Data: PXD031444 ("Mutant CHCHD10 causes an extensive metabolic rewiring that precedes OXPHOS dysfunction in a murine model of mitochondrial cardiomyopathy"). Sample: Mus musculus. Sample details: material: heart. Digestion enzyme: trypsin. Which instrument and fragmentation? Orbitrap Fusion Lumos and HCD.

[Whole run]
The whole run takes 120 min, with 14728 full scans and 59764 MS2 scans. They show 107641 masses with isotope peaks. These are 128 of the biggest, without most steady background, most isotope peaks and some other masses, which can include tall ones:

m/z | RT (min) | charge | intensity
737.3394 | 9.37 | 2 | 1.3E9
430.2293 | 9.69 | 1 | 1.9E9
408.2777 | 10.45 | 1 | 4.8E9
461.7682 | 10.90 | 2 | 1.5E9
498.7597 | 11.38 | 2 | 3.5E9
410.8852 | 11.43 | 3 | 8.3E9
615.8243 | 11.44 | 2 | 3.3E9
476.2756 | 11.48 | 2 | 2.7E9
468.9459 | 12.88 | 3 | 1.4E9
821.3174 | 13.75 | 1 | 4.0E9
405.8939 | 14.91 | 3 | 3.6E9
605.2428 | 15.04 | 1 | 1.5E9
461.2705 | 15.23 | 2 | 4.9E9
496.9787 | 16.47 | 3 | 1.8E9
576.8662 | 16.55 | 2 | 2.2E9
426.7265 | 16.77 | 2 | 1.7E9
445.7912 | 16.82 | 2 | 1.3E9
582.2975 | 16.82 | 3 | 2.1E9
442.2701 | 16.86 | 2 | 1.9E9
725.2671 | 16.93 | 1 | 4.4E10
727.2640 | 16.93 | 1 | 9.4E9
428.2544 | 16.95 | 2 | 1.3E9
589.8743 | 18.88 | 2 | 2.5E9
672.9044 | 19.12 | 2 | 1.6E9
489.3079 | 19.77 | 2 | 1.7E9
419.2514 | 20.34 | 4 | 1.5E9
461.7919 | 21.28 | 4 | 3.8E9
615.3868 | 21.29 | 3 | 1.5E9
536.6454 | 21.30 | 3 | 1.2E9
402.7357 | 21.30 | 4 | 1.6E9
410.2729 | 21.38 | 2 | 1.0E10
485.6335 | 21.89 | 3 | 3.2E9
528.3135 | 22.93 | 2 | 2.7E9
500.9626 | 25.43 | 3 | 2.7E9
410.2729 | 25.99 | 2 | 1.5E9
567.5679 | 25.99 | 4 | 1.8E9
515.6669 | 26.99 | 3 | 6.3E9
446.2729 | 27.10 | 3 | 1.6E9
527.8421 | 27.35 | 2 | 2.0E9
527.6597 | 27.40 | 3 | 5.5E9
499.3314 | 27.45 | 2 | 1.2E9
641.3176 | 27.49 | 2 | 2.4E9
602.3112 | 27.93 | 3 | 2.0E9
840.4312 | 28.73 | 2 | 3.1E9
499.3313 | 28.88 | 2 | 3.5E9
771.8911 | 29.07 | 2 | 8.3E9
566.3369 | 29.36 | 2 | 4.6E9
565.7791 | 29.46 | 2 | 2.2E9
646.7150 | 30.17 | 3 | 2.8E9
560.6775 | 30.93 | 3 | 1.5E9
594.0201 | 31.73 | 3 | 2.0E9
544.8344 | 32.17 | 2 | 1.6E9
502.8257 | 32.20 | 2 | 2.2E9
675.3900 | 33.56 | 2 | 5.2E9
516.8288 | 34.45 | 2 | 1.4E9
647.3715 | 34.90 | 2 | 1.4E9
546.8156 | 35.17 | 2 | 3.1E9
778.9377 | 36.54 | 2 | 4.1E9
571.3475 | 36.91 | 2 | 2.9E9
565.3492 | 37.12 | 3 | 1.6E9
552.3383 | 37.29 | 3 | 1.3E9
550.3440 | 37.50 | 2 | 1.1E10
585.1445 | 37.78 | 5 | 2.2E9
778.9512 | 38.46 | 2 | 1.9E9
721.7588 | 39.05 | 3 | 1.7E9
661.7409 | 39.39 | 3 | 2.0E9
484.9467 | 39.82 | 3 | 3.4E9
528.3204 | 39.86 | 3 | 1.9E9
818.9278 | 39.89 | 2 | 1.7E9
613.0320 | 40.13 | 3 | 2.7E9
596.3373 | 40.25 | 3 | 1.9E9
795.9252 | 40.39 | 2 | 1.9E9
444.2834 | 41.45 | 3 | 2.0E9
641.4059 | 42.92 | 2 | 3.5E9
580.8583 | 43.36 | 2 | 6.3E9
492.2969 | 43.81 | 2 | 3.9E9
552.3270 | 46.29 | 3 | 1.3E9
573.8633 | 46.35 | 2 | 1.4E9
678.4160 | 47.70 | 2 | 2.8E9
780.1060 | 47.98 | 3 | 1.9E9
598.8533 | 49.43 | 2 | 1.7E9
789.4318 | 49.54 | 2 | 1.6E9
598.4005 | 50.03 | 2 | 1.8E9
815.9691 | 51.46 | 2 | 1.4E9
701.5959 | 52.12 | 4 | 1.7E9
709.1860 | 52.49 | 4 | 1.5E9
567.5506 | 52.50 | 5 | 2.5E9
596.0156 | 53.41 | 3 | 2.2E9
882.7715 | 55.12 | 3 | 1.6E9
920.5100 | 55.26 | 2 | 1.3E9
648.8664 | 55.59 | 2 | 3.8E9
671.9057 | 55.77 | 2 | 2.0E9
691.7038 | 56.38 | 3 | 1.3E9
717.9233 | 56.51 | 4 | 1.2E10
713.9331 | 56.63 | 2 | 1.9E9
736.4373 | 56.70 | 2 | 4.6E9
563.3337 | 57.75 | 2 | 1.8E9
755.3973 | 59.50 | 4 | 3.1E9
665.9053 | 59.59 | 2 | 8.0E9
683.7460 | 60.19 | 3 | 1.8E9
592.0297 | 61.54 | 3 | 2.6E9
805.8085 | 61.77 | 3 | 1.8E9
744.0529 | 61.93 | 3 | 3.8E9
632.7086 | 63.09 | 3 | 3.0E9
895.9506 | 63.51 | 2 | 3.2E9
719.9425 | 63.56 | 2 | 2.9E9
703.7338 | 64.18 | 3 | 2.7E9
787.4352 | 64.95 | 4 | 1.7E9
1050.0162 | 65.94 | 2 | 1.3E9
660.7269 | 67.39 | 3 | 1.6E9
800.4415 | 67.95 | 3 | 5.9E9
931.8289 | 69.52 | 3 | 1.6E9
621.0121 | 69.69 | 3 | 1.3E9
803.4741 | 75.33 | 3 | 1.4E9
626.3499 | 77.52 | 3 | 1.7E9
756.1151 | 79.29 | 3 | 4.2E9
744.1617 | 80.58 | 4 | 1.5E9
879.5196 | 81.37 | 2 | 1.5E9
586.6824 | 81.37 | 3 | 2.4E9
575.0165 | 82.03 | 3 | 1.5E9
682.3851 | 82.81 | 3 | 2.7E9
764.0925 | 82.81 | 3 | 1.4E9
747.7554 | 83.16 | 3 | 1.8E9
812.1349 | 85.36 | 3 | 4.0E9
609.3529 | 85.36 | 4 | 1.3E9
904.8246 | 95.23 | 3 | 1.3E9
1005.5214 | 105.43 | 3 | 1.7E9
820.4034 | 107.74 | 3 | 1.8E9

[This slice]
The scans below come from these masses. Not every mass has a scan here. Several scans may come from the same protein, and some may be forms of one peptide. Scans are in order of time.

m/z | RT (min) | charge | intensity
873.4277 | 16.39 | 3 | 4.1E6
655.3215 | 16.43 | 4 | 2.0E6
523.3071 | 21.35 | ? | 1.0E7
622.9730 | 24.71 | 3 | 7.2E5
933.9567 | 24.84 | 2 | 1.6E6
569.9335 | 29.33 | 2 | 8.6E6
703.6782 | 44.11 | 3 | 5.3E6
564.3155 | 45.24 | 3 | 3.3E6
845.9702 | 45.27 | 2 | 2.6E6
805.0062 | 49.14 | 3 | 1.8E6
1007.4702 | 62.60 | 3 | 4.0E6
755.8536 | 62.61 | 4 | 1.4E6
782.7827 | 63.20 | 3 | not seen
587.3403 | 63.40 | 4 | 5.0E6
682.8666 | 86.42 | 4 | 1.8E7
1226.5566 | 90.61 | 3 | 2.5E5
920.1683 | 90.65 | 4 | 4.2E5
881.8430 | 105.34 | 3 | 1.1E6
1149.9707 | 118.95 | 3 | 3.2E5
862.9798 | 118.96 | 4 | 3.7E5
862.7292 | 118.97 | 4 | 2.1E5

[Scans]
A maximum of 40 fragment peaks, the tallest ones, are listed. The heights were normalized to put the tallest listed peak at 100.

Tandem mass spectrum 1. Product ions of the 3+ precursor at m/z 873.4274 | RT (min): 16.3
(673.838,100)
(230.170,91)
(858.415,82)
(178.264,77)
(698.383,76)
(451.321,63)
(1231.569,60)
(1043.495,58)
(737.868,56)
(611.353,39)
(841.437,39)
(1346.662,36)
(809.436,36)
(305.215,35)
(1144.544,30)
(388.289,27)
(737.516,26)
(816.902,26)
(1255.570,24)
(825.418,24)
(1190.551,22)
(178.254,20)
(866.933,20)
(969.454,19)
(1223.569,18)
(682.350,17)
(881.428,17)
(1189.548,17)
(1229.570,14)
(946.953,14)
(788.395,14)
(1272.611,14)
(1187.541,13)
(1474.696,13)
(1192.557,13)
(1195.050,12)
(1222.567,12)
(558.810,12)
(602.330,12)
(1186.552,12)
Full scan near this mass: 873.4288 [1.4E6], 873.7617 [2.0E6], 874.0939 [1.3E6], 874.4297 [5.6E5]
Assignment: (tmtpro)-K(tmtpro)C(cam)SC(cam)SDQTGQC(cam)SC(cam)K(tmtpro) (almost certain)
Source protein: Laminin subunit alpha-2 (Lama2, Q60675)
Explained peaks: 305.215 is cleaved tag | 451.321 is y1+ | 611.353 is y2+ | 673.838 is b6++ | 698.383 is y3+ | 737.516 is b1+ | 737.868 is b7++ | 788.395 is b8++ | 816.902 is b9++ | 858.415 is y4+ | 969.454 is y5-NH3+ | 1043.495 is y6+ | 1144.544 is y7+ | 1255.570 is y8-NH3+ | 1272.611 is y8+ | 1346.662 is b6+

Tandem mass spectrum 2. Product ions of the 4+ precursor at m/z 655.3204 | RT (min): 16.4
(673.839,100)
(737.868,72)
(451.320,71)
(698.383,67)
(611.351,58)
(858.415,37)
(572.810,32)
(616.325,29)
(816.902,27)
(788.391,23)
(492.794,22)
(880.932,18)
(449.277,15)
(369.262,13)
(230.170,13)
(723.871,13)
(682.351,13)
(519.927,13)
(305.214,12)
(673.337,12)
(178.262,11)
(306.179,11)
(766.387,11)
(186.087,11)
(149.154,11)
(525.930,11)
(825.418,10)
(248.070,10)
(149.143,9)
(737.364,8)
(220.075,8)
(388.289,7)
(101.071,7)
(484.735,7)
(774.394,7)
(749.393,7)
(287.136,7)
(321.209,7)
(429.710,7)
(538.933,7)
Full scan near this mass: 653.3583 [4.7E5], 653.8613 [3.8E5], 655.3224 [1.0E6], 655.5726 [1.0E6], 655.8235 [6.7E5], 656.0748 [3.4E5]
Same neutral mass as scan 1, in a different charge state and at about the same time. The peaks in common include that scan's b6++, b7++, b8++, b9++, y1+, y2+, y3+ and y4+.
Assignment: (tmtpro)-K(tmtpro)C(cam)SC(cam)SDQTGQC(cam)SC(cam)K(tmtpro) (almost certain)
Source protein: Laminin subunit alpha-2 (Lama2, Q60675)
Explained peaks: 101.071 is imm(Q) | 186.087 is internal-GQ | 220.075 is internal-C(cam)S-CO | 248.070 is internal-C(cam)S | 287.136 is internal-QTG | 305.214 is cleaved tag | 306.179 is y2++ | 369.262 is b1++ | 429.710 is y4++ | 449.277 is b2++ | 451.320 is y1+ | 484.735 is y5-H2O++ | 492.794 is b3++ | 572.810 is b4++ | 611.351 is y2+ | 616.325 is b5++ | 673.839 is b6++ | 698.383 is y3+ | 737.868 is b7++ | 788.391 is b8++ | 816.902 is b9++ | 858.415 is y4+ | 880.932 is b10++

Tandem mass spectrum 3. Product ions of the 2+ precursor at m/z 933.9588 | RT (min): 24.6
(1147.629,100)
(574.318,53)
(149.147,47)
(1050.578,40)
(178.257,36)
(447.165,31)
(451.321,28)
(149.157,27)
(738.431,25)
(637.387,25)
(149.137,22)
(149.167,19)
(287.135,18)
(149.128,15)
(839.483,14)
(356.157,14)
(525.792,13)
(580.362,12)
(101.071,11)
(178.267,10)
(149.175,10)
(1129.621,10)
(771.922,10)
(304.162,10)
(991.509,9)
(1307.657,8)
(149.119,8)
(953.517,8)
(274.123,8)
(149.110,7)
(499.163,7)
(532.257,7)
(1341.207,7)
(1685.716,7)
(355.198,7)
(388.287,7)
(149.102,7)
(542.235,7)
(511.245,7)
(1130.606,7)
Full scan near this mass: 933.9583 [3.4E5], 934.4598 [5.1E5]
Assignment: TGQC(cam)IC(cam)PPNTTGEK(tmtpro) (almost certain)
Source protein: Laminin subunit alpha-2 (Lama2, Q60675)
Explained peaks: 101.071 is imm(Q) | 274.123 is internal-C(cam)I | 287.135 is b3+ | 447.165 is b4+ | 451.321 is y1+ | 525.792 is y7++ | 542.235 is b5-H2O+ | 574.318 is y8++ | 580.362 is y2+ | 637.387 is y3+ | 738.431 is y4+ | 839.483 is y5+ | 953.517 is y6+ | 1050.578 is y7+ | 1129.621 is y8-H2O+ | 1130.606 is y8-NH3+ | 1147.629 is y8+ | 1307.657 is y9+

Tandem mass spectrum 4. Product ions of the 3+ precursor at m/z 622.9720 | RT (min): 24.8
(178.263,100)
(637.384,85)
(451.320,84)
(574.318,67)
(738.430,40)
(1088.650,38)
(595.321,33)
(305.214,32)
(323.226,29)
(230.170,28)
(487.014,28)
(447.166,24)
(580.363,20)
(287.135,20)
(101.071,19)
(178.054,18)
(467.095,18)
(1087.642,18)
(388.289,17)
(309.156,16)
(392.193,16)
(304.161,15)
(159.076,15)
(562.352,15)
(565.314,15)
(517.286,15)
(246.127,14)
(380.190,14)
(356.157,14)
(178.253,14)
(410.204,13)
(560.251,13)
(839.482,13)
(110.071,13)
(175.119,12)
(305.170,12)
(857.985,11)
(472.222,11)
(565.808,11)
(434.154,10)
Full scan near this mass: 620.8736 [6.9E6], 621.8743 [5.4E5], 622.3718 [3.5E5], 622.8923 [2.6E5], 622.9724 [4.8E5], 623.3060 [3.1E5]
The same neutral mass as scan 3, at another charge and at about the same time. Recurring here: scan 3's b3+, b4+, y1+, y2+, y3+, y4+, y5+ and y8++.
Assignment: TGQC(cam)IC(cam)PPNTTGEK(tmtpro) (almost certain)
Source protein: Laminin subunit alpha-2 (Lama2, Q60675)
Explained peaks: 101.071 is imm(Q) | 159.076 is b2+ | 287.135 is b3+ | 305.214 is cleaved tag | 309.156 is internal-PPN | 410.204 is internal-PPNT | 434.154 is internal-C(cam)IC(cam) | 447.166 is b4+ | 451.320 is y1+ | 560.251 is b5+ | 562.352 is y2-H2O+ | 565.314 is y8-H2O++ | 565.808 is y8-NH3++ | 574.318 is y8++ | 580.363 is y2+ | 637.384 is y3+ | 738.430 is y4+ | 839.482 is y5+

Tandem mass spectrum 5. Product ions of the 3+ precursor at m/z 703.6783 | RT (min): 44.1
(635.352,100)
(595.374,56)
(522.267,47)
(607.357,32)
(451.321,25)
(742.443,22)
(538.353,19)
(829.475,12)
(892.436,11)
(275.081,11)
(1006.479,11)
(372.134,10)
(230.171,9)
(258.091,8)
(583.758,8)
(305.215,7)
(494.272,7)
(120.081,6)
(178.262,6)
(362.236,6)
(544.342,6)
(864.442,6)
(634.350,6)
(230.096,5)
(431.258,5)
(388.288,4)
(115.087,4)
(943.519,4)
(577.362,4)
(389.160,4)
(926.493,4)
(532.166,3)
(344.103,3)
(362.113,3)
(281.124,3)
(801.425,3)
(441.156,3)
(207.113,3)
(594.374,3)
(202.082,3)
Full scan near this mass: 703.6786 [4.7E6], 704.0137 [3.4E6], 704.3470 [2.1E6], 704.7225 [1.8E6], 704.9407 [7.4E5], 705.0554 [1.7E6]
Assignment: (tmtpro)-GC(cam)LPC(cam)NC(cam)NSFGSK(tmtpro) (almost certain)
Source protein: Laminin subunit alpha-2 (Lama2, Q60675)
Explained peaks: 120.081 is imm(F) | 202.082 is internal-NS | 230.096 is internal-PC(cam)-CO | 258.091 is internal-PC(cam) | 275.081 is internal-C(cam)N | 305.215 is cleaved tag | 344.103 is internal-C(cam)NS-H2O | 362.113 is internal-C(cam)NS | 362.236 is b1+ | 372.134 is internal-PC(cam)N | 451.321 is y1+ | 494.272 is a2+ | 522.267 is b2+ | 532.166 is internal-PC(cam)NC(cam) | 538.353 is y2+ | 577.362 is y3-H2O+ | 595.374 is y3+ | 607.357 is a3+ | 635.352 is b3+ | 742.443 is y4+ | 829.475 is y5+ | 864.442 is a5+ | 892.436 is b5+ | 926.493 is y6-NH3+ | 943.519 is y6+ | 1006.479 is b6+

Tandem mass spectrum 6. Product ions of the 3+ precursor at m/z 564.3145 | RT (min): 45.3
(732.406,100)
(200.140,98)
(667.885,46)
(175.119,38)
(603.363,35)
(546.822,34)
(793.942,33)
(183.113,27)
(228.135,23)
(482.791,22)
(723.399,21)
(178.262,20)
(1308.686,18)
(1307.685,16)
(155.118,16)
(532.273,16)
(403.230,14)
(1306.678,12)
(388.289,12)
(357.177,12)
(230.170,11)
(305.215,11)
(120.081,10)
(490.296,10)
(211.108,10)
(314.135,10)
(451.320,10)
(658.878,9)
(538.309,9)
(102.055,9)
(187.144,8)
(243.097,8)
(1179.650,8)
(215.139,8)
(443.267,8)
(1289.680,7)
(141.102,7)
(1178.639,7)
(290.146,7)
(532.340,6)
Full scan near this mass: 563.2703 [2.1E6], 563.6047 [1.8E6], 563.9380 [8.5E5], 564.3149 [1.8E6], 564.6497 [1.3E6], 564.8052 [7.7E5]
Assignment: NLEELQK(tmtpro)EIDR (almost certain)
Source protein: Laminin subunit alpha-2 (Lama2, Q60675)
Explained peaks: 102.055 is imm(E) | 175.119 is y1+ | 200.140 is a2+ | 211.108 is b2-NH3+ | 228.135 is b2+ | 290.146 is y2+ | 305.215 is cleaved tag | 357.177 is b3+ | 403.230 is y3+ | 482.791 is y5++ | 532.273 is y4+ | 538.309 is y6-NH3++ | 546.822 is y6++ | 603.363 is y7++ | 658.878 is y8-H2O++ | 667.885 is y8++ | 723.399 is y9-H2O++ | 732.406 is y9++

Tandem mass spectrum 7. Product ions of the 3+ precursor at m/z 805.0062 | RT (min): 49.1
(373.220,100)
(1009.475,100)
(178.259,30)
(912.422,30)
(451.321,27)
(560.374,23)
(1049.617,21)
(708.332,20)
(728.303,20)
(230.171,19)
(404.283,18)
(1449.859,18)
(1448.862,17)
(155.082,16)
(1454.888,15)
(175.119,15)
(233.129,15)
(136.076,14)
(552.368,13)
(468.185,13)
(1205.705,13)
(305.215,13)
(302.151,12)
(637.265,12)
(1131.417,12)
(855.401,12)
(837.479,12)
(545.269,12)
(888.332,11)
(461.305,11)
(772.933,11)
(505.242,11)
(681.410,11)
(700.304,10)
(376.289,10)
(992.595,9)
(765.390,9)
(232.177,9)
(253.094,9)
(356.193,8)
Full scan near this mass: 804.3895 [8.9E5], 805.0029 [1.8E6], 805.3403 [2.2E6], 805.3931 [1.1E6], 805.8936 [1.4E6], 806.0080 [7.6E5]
Assignment: DHTGGPYC(cam)NEC(cam)LPGFYGDPTR (almost certain)
Source protein: Laminin subunit alpha-2 (Lama2, Q60675)
Explained peaks: 136.076 is imm(Y) | 155.082 is internal-GP | 175.119 is y1+ | 253.094 is b2+ | 302.151 is internal-PGF | 356.193 is y3-NH3+ | 373.220 is y3+ | 468.185 is b5+ | 505.242 is y9++ | 545.269 is y5+ | 637.265 is internal-PGFYGD | 700.304 is a7+ | 708.332 is y6+ | 728.303 is b7+ | 855.401 is y7+ | 888.332 is b8+ | 912.422 is y8+ | 1009.475 is y9+ | 1131.417 is b10+

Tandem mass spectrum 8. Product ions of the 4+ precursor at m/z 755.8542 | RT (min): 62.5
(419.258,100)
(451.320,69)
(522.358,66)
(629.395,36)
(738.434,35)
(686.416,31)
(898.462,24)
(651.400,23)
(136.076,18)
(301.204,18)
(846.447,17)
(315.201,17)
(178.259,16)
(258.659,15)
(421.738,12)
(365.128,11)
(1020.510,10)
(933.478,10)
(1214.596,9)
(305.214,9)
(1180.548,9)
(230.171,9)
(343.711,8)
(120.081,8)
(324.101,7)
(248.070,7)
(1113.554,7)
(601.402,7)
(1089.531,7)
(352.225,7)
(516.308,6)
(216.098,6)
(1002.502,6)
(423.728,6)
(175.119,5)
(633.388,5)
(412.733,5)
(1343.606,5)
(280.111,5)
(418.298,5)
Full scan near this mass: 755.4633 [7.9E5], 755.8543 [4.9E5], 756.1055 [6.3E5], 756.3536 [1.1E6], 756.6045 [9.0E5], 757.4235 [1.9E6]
Assignment: (tmtpro)-NPLGC(cam)SSC(cam)YC(cam)FGVTSQC(cam)SEAK(tmtpro) (almost certain)
Source protein: Laminin subunit alpha-2 (Lama2, Q60675)
Explained peaks: 120.081 is imm(F) | 136.076 is imm(Y) | 216.098 is internal-SQ | 248.070 is internal-C(cam)S | 305.214 is cleaved tag | 324.101 is internal-C(cam)Y | 365.128 is internal-C(cam)FG | 419.258 is b1+ | 451.320 is y1+ | 516.308 is b2+ | 522.358 is y2+ | 601.402 is a3+ | 629.395 is b3+ | 633.388 is y3-H2O+ | 651.400 is y3+ | 686.416 is b4+ | 738.434 is y4+ | 846.447 is b5+ | 898.462 is y5+ | 933.478 is b6+ | 1002.502 is b7-H2O+ | 1020.510 is b7+ | 1113.554 is y7+ | 1180.548 is b8+ | 1214.596 is y8+ | 1343.606 is b9+

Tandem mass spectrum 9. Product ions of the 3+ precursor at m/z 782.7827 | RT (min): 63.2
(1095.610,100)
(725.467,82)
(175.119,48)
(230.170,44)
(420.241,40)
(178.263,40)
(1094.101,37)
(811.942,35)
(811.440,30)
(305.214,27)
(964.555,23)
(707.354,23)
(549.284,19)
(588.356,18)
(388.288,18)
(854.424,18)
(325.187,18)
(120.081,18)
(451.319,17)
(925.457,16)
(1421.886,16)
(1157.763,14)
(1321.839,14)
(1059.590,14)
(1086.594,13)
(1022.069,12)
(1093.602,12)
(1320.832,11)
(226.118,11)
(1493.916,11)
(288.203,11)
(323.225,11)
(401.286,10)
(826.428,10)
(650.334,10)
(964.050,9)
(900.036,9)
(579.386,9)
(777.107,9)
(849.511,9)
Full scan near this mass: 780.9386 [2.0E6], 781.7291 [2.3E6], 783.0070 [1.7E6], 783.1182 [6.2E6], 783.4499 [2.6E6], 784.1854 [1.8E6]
Assignment: (tmtpro)-DETGFATYK(tmtpro)PQVIIR (almost certain)
Source protein: Laminin subunit alpha-2 (Lama2, Q60675)
Explained peaks: 120.081 is imm(F) | 175.119 is y1+ | 226.118 is internal-PQ | 288.203 is y2+ | 305.214 is cleaved tag | 325.187 is internal-PQV | 401.286 is y3+ | 420.241 is b1+ | 549.284 is b2+ | 579.386 is y7++ | 650.334 is b3+ | 707.354 is b4+ | 725.467 is y6+ | 777.107 is precursor-NH3+++ | 811.440 is b9++ | 811.942 is b9++ 13C | 826.428 is a5+ | 854.424 is b5+ | 925.457 is b6+ | 964.050 is y14++ | 1157.763 is y7+ | 1320.832 is y8+ | 1321.839 is y8+ 13C | 1421.886 is y9+

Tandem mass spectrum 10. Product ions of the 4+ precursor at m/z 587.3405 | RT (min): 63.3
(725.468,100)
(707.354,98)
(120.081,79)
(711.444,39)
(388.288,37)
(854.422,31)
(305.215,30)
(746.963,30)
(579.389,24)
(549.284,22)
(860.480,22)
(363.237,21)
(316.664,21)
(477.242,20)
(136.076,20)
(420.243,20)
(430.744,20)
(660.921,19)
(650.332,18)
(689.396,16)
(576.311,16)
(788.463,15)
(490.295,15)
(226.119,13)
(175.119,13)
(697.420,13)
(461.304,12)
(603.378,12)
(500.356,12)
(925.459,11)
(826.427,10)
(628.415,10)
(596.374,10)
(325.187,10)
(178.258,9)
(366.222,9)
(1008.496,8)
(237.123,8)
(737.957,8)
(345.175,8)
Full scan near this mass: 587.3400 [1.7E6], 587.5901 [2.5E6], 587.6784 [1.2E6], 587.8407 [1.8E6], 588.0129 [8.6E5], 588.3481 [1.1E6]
The same neutral mass as scan 9, at another charge and at about the same time. The peaks in common include scan 9's b2+, b3+, b4+, b5+, b6+, y1+, y6+ and y7++.
Assignment: (tmtpro)-DETGFATYK(tmtpro)PQVIIR (almost certain)
Source protein: Laminin subunit alpha-2 (Lama2, Q60675)
Explained peaks: 120.081 is imm(F) | 136.076 is imm(Y) | 175.119 is y1+ | 226.119 is internal-PQ | 305.215 is cleaved tag | 325.187 is internal-PQV | 363.237 is y6++ | 420.243 is b1+ | 500.356 is y4+ | 549.284 is b2+ | 579.389 is y7++ | 596.374 is internal-YK(tmtpro) | 628.415 is y5+ | 650.332 is b3+ | 660.921 is y8++ | 697.420 is internal-TYK(tmtpro) | 707.354 is b4+ | 711.444 is y9++ | 725.468 is y6+ | 737.957 is y10-H2O++ | 746.963 is y10++ | 826.427 is a5+ | 854.422 is b5+ | 925.459 is b6+ | 1008.496 is b7-H2O+

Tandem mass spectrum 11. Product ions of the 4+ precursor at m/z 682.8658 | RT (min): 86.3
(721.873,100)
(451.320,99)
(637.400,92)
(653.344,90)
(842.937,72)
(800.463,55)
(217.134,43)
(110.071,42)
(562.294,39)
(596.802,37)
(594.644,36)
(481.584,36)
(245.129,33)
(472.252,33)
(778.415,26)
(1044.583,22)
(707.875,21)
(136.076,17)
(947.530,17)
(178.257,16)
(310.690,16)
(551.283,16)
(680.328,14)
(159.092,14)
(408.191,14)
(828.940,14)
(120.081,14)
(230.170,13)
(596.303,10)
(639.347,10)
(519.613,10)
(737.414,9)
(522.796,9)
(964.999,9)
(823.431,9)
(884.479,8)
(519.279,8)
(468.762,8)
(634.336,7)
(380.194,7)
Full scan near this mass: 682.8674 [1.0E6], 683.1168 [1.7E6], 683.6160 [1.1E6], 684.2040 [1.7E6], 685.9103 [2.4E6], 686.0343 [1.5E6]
Assignment: (tmtpro)-MDEVRQELHLEPFYWK(tmtpro) (almost certain)
Source protein: Laminin subunit alpha-2 (Lama2, Q60675)
Explained peaks: 110.071 is imm(H) | 120.081 is imm(F) | 136.076 is imm(Y) | 159.092 is imm(W) | 217.134 is internal-PF-CO | 245.129 is internal-PF | 310.690 is y2-NH3++ | 380.194 is internal-ELH | 408.191 is internal-PFY | 451.320 is y1+ | 481.584 is b9+++ | 519.279 is b10+++ | 519.613 is b10+++ 13C | 522.796 is y5++ | 551.283 is b2+ | 562.294 is b11+++ | 594.644 is b12+++ | 596.802 is b7++ | 637.400 is y2+ | 653.344 is b8++ | 680.328 is b3+ | 721.873 is b9++ | 778.415 is b10++ | 800.463 is y3+ | 842.937 is b11++ | 947.530 is y4+ | 964.999 is b13++ | 1044.583 is y5+

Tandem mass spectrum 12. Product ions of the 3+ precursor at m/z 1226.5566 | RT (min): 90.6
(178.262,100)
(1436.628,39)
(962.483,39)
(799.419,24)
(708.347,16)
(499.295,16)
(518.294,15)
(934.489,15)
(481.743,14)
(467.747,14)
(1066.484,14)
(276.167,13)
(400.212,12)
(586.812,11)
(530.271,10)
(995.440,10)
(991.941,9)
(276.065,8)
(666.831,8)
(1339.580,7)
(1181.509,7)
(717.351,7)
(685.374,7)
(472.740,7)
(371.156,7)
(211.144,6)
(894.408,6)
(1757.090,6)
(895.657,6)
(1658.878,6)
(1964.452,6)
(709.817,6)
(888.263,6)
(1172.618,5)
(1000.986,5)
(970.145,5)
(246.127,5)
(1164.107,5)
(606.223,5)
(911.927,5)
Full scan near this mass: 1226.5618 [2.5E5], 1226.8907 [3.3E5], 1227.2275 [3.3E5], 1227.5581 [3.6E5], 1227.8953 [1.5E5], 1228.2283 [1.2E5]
Assignment: (tmtpro)-GHWNYPLC(cam)TLC(cam)DC(cam)FLPGTDATTC(cam)DLETR (almost certain)
Source protein: Laminin subunit alpha-2 (Lama2, Q60675)
Explained peaks: 211.144 is internal-PL | 276.065 is internal-C(cam)D | 276.167 is y2+ | 371.156 is internal-PGTD | 400.212 is b4++ | 472.740 is b5-H2O++ | 481.743 is b5++ | 499.295 is b2+ | 518.294 is y4+ | 530.271 is b6++ | 586.812 is b7++ | 666.831 is b8++ | 685.374 is b3+ | 708.347 is b9-H2O++ | 709.817 is y13-H2O++ | 717.351 is b9++ | 799.419 is b4+ | 934.489 is a5+ | 962.483 is b5+ | 995.440 is y8+ | 1066.484 is y9+ | 1172.618 is b7+ | 1181.509 is y10+ | 1339.580 is y12+ | 1436.628 is y13+

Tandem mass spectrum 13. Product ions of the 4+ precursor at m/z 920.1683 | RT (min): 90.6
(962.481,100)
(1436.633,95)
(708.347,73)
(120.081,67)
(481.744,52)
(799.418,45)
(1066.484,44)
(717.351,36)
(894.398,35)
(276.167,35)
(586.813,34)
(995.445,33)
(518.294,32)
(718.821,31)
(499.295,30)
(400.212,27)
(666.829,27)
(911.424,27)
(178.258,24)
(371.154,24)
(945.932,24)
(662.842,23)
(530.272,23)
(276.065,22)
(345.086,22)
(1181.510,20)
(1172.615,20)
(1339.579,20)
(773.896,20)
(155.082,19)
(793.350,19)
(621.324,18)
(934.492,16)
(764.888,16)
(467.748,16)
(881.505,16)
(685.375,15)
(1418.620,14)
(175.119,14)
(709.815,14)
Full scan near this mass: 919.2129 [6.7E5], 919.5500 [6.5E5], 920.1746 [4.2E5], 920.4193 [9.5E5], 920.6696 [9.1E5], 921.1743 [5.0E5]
The same neutral mass as scan 12, at another charge and at about the same time. Shared peaks include that scan's b9++, y2+, y4+, y8+, y9+, y10+, y12+ and y13+.
Assignment: (tmtpro)-GHWNYPLC(cam)TLC(cam)DC(cam)FLPGTDATTC(cam)DLETR (almost certain)
Source protein: Laminin subunit alpha-2 (Lama2, Q60675)
Explained peaks: 120.081 is imm(F) | 155.082 is internal-PG | 175.119 is y1+ | 276.065 is internal-C(cam)D | 276.167 is y2+ | 371.154 is internal-PGTD | 400.212 is b4++ | 481.744 is b5++ | 499.295 is b2+ | 518.294 is y4+ | 530.272 is b6++ | 586.813 is b7++ | 666.829 is b8++ | 685.375 is b3+ | 708.347 is b9-H2O++ | 709.815 is y13-H2O++ | 717.351 is b9++ | 718.821 is y13++ | 764.888 is b10-H2O++ | 773.896 is b10++ | 793.350 is y6+ | 799.418 is b4+ | 894.398 is y7+ | 911.424 is b12++ | 934.492 is a5+ | 962.481 is b5+ | 995.445 is y8+ | 1066.484 is y9+ | 1172.615 is b7+ | 1181.510 is y10+ | 1339.579 is y12+ | 1418.620 is y13-H2O+ | 1436.633 is y13+

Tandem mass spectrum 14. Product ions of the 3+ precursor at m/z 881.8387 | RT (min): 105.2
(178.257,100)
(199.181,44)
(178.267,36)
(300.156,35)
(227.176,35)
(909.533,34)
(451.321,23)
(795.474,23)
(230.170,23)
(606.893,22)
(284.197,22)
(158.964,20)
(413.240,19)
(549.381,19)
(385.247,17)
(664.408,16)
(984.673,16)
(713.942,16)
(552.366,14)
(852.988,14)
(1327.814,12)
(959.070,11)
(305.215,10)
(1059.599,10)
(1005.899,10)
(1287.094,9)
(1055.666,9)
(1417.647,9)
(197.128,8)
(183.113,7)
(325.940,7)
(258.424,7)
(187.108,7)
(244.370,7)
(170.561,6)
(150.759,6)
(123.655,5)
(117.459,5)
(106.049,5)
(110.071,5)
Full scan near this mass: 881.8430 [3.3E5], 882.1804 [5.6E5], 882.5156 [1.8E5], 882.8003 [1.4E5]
Assignment: LLGEINSVIDYVDDIK(tmtpro)TK(tmtpro) (almost certain)
Source protein: Laminin subunit alpha-2 (Lama2, Q60675)
Explained peaks: 187.108 is internal-SV | 199.181 is a2+ | 227.176 is b2+ | 284.197 is b3+ | 300.156 is internal-LGE | 305.215 is cleaved tag | 385.247 is a4+ | 413.240 is b4+ | 451.321 is y1+ | 549.381 is y4++ | 552.366 is y2+ | 606.893 is y5++ | 664.408 is y6++ | 713.942 is y7++ | 795.474 is y8++ | 852.988 is y9++ | 909.533 is y10++ | 959.070 is y11++ | 984.673 is y3+ | 1059.599 is y13++ | 1327.814 is y6+

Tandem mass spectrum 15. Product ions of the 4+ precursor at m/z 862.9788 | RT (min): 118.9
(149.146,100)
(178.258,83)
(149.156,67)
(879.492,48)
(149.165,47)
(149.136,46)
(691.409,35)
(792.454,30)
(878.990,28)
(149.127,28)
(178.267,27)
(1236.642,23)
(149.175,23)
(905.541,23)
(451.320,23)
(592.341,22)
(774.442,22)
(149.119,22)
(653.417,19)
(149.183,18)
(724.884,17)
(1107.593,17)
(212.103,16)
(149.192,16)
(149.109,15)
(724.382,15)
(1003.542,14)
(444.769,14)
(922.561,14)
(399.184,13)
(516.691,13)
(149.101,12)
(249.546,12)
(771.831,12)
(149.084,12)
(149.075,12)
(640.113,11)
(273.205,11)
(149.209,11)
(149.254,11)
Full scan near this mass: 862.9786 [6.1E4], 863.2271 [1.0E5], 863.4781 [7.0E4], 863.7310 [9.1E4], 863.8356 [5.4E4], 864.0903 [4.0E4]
Assignment: (tmtpro)-TWVTLSDEQTILPLVDEALQHTTTK(tmtpro) with an M+1 precursor (highly likely)
Source protein: Laminin subunit alpha-2 (Lama2, Q60675)
Explained peaks: 451.320 is y1+ | 592.341 is b2+ | 653.417 is y3+ | 691.409 is b3+ | 724.382 is y10++ | 724.884 is y10++ 13C | 774.442 is b4-H2O+ | 792.454 is b4+ | 878.990 is y13++ | 879.492 is y13++ 13C | 905.541 is b5+ | 1107.593 is b7+ | 1236.642 is b8+

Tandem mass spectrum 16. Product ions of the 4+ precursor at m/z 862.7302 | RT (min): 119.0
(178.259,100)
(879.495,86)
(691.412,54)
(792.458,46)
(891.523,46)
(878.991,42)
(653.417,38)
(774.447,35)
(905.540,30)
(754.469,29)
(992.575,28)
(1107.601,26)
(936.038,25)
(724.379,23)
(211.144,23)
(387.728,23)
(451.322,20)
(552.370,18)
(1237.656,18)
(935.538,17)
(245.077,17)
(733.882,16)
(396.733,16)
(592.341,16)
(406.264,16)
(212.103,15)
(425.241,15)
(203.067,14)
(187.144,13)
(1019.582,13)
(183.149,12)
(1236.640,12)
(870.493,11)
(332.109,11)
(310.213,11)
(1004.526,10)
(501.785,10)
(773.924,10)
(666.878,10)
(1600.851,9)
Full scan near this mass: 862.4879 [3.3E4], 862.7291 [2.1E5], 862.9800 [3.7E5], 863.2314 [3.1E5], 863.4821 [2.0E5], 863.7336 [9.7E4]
Assignment: (tmtpro)-TWVTLSDEQTILPLVDEALQHTTTK(tmtpro) (almost certain)
Source protein: Laminin subunit alpha-2 (Lama2, Q60675)
Explained peaks: 183.149 is internal-LP-CO | 203.067 is internal-SD | 211.144 is internal-LP | 245.077 is internal-DE | 310.213 is internal-PLV | 332.109 is internal-SDE | 406.264 is b1+ | 425.241 is internal-PLVD | 451.322 is y1+ | 501.785 is y6-NH3++ | 552.370 is y2+ | 592.341 is b2+ | 653.417 is y3+ | 666.878 is y9++ | 691.412 is b3+ | 754.469 is y4+ | 773.924 is y11++ | 774.447 is b4-H2O+ | 792.458 is b4+ | 878.991 is y13++ | 879.495 is y13++ 13C | 891.523 is y5+ | 905.540 is b5+ | 935.538 is y14++ | 936.038 is y14++ 13C | 992.575 is b6+ | 1019.582 is y6+ | 1107.601 is b7+ | 1236.640 is b8+

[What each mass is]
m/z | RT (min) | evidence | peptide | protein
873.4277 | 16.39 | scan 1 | (tmtpro)-K(tmtpro)C(cam)SC(cam)SDQTGQC(cam)SC(cam)K(tmtpro) | Lama2
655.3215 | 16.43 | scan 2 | (tmtpro)-K(tmtpro)C(cam)SC(cam)SDQTGQC(cam)SC(cam)K(tmtpro) | Lama2
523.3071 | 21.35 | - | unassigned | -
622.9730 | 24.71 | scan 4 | TGQC(cam)IC(cam)PPNTTGEK(tmtpro) | Lama2
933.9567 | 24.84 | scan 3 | TGQC(cam)IC(cam)PPNTTGEK(tmtpro) | Lama2
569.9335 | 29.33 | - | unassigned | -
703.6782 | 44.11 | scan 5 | (tmtpro)-GC(cam)LPC(cam)NC(cam)NSFGSK(tmtpro) | Lama2
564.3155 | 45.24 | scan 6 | NLEELQK(tmtpro)EIDR | Lama2
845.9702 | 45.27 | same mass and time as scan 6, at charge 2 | NLEELQK(tmtpro)EIDR | Lama2
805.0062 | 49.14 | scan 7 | DHTGGPYC(cam)NEC(cam)LPGFYGDPTR | Lama2
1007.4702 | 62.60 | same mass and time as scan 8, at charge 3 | (tmtpro)-NPLGC(cam)SSC(cam)YC(cam)FGVTSQC(cam)SEAK(tmtpro) | Lama2
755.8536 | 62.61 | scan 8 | (tmtpro)-NPLGC(cam)SSC(cam)YC(cam)FGVTSQC(cam)SEAK(tmtpro) | Lama2
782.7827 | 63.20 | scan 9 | (tmtpro)-DETGFATYK(tmtpro)PQVIIR | Lama2
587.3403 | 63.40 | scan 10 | (tmtpro)-DETGFATYK(tmtpro)PQVIIR | Lama2
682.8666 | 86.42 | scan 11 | (tmtpro)-MDEVRQELHLEPFYWK(tmtpro) | Lama2
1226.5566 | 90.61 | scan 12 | (tmtpro)-GHWNYPLC(cam)TLC(cam)DC(cam)FLPGTDATTC(cam)DLETR | Lama2
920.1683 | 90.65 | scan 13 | (tmtpro)-GHWNYPLC(cam)TLC(cam)DC(cam)FLPGTDATTC(cam)DLETR | Lama2
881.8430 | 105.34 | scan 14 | LLGEINSVIDYVDDIK(tmtpro)TK(tmtpro) | Lama2
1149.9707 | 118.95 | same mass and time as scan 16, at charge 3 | (tmtpro)-TWVTLSDEQTILPLVDEALQHTTTK(tmtpro) | Lama2
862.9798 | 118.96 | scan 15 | (tmtpro)-TWVTLSDEQTILPLVDEALQHTTTK(tmtpro) with an M+1 precursor | Lama2
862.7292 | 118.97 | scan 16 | (tmtpro)-TWVTLSDEQTILPLVDEALQHTTTK(tmtpro) | Lama2

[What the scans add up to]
- Scans 1, 2, 3, 4, 5, 6, 7, 8, 9, 10, 11, 12, 13, 14, 15 and 16: 11 peptides of Laminin subunit alpha-2 (Lama2, Q60675). These scans cover residues 774-794, 959-971, 1023-1036, 1092-1133, 1155-1175, 1180-1204, 1217-1232, 1259-1273, 1709-1719 and 1841-1858 of its 3118 residues.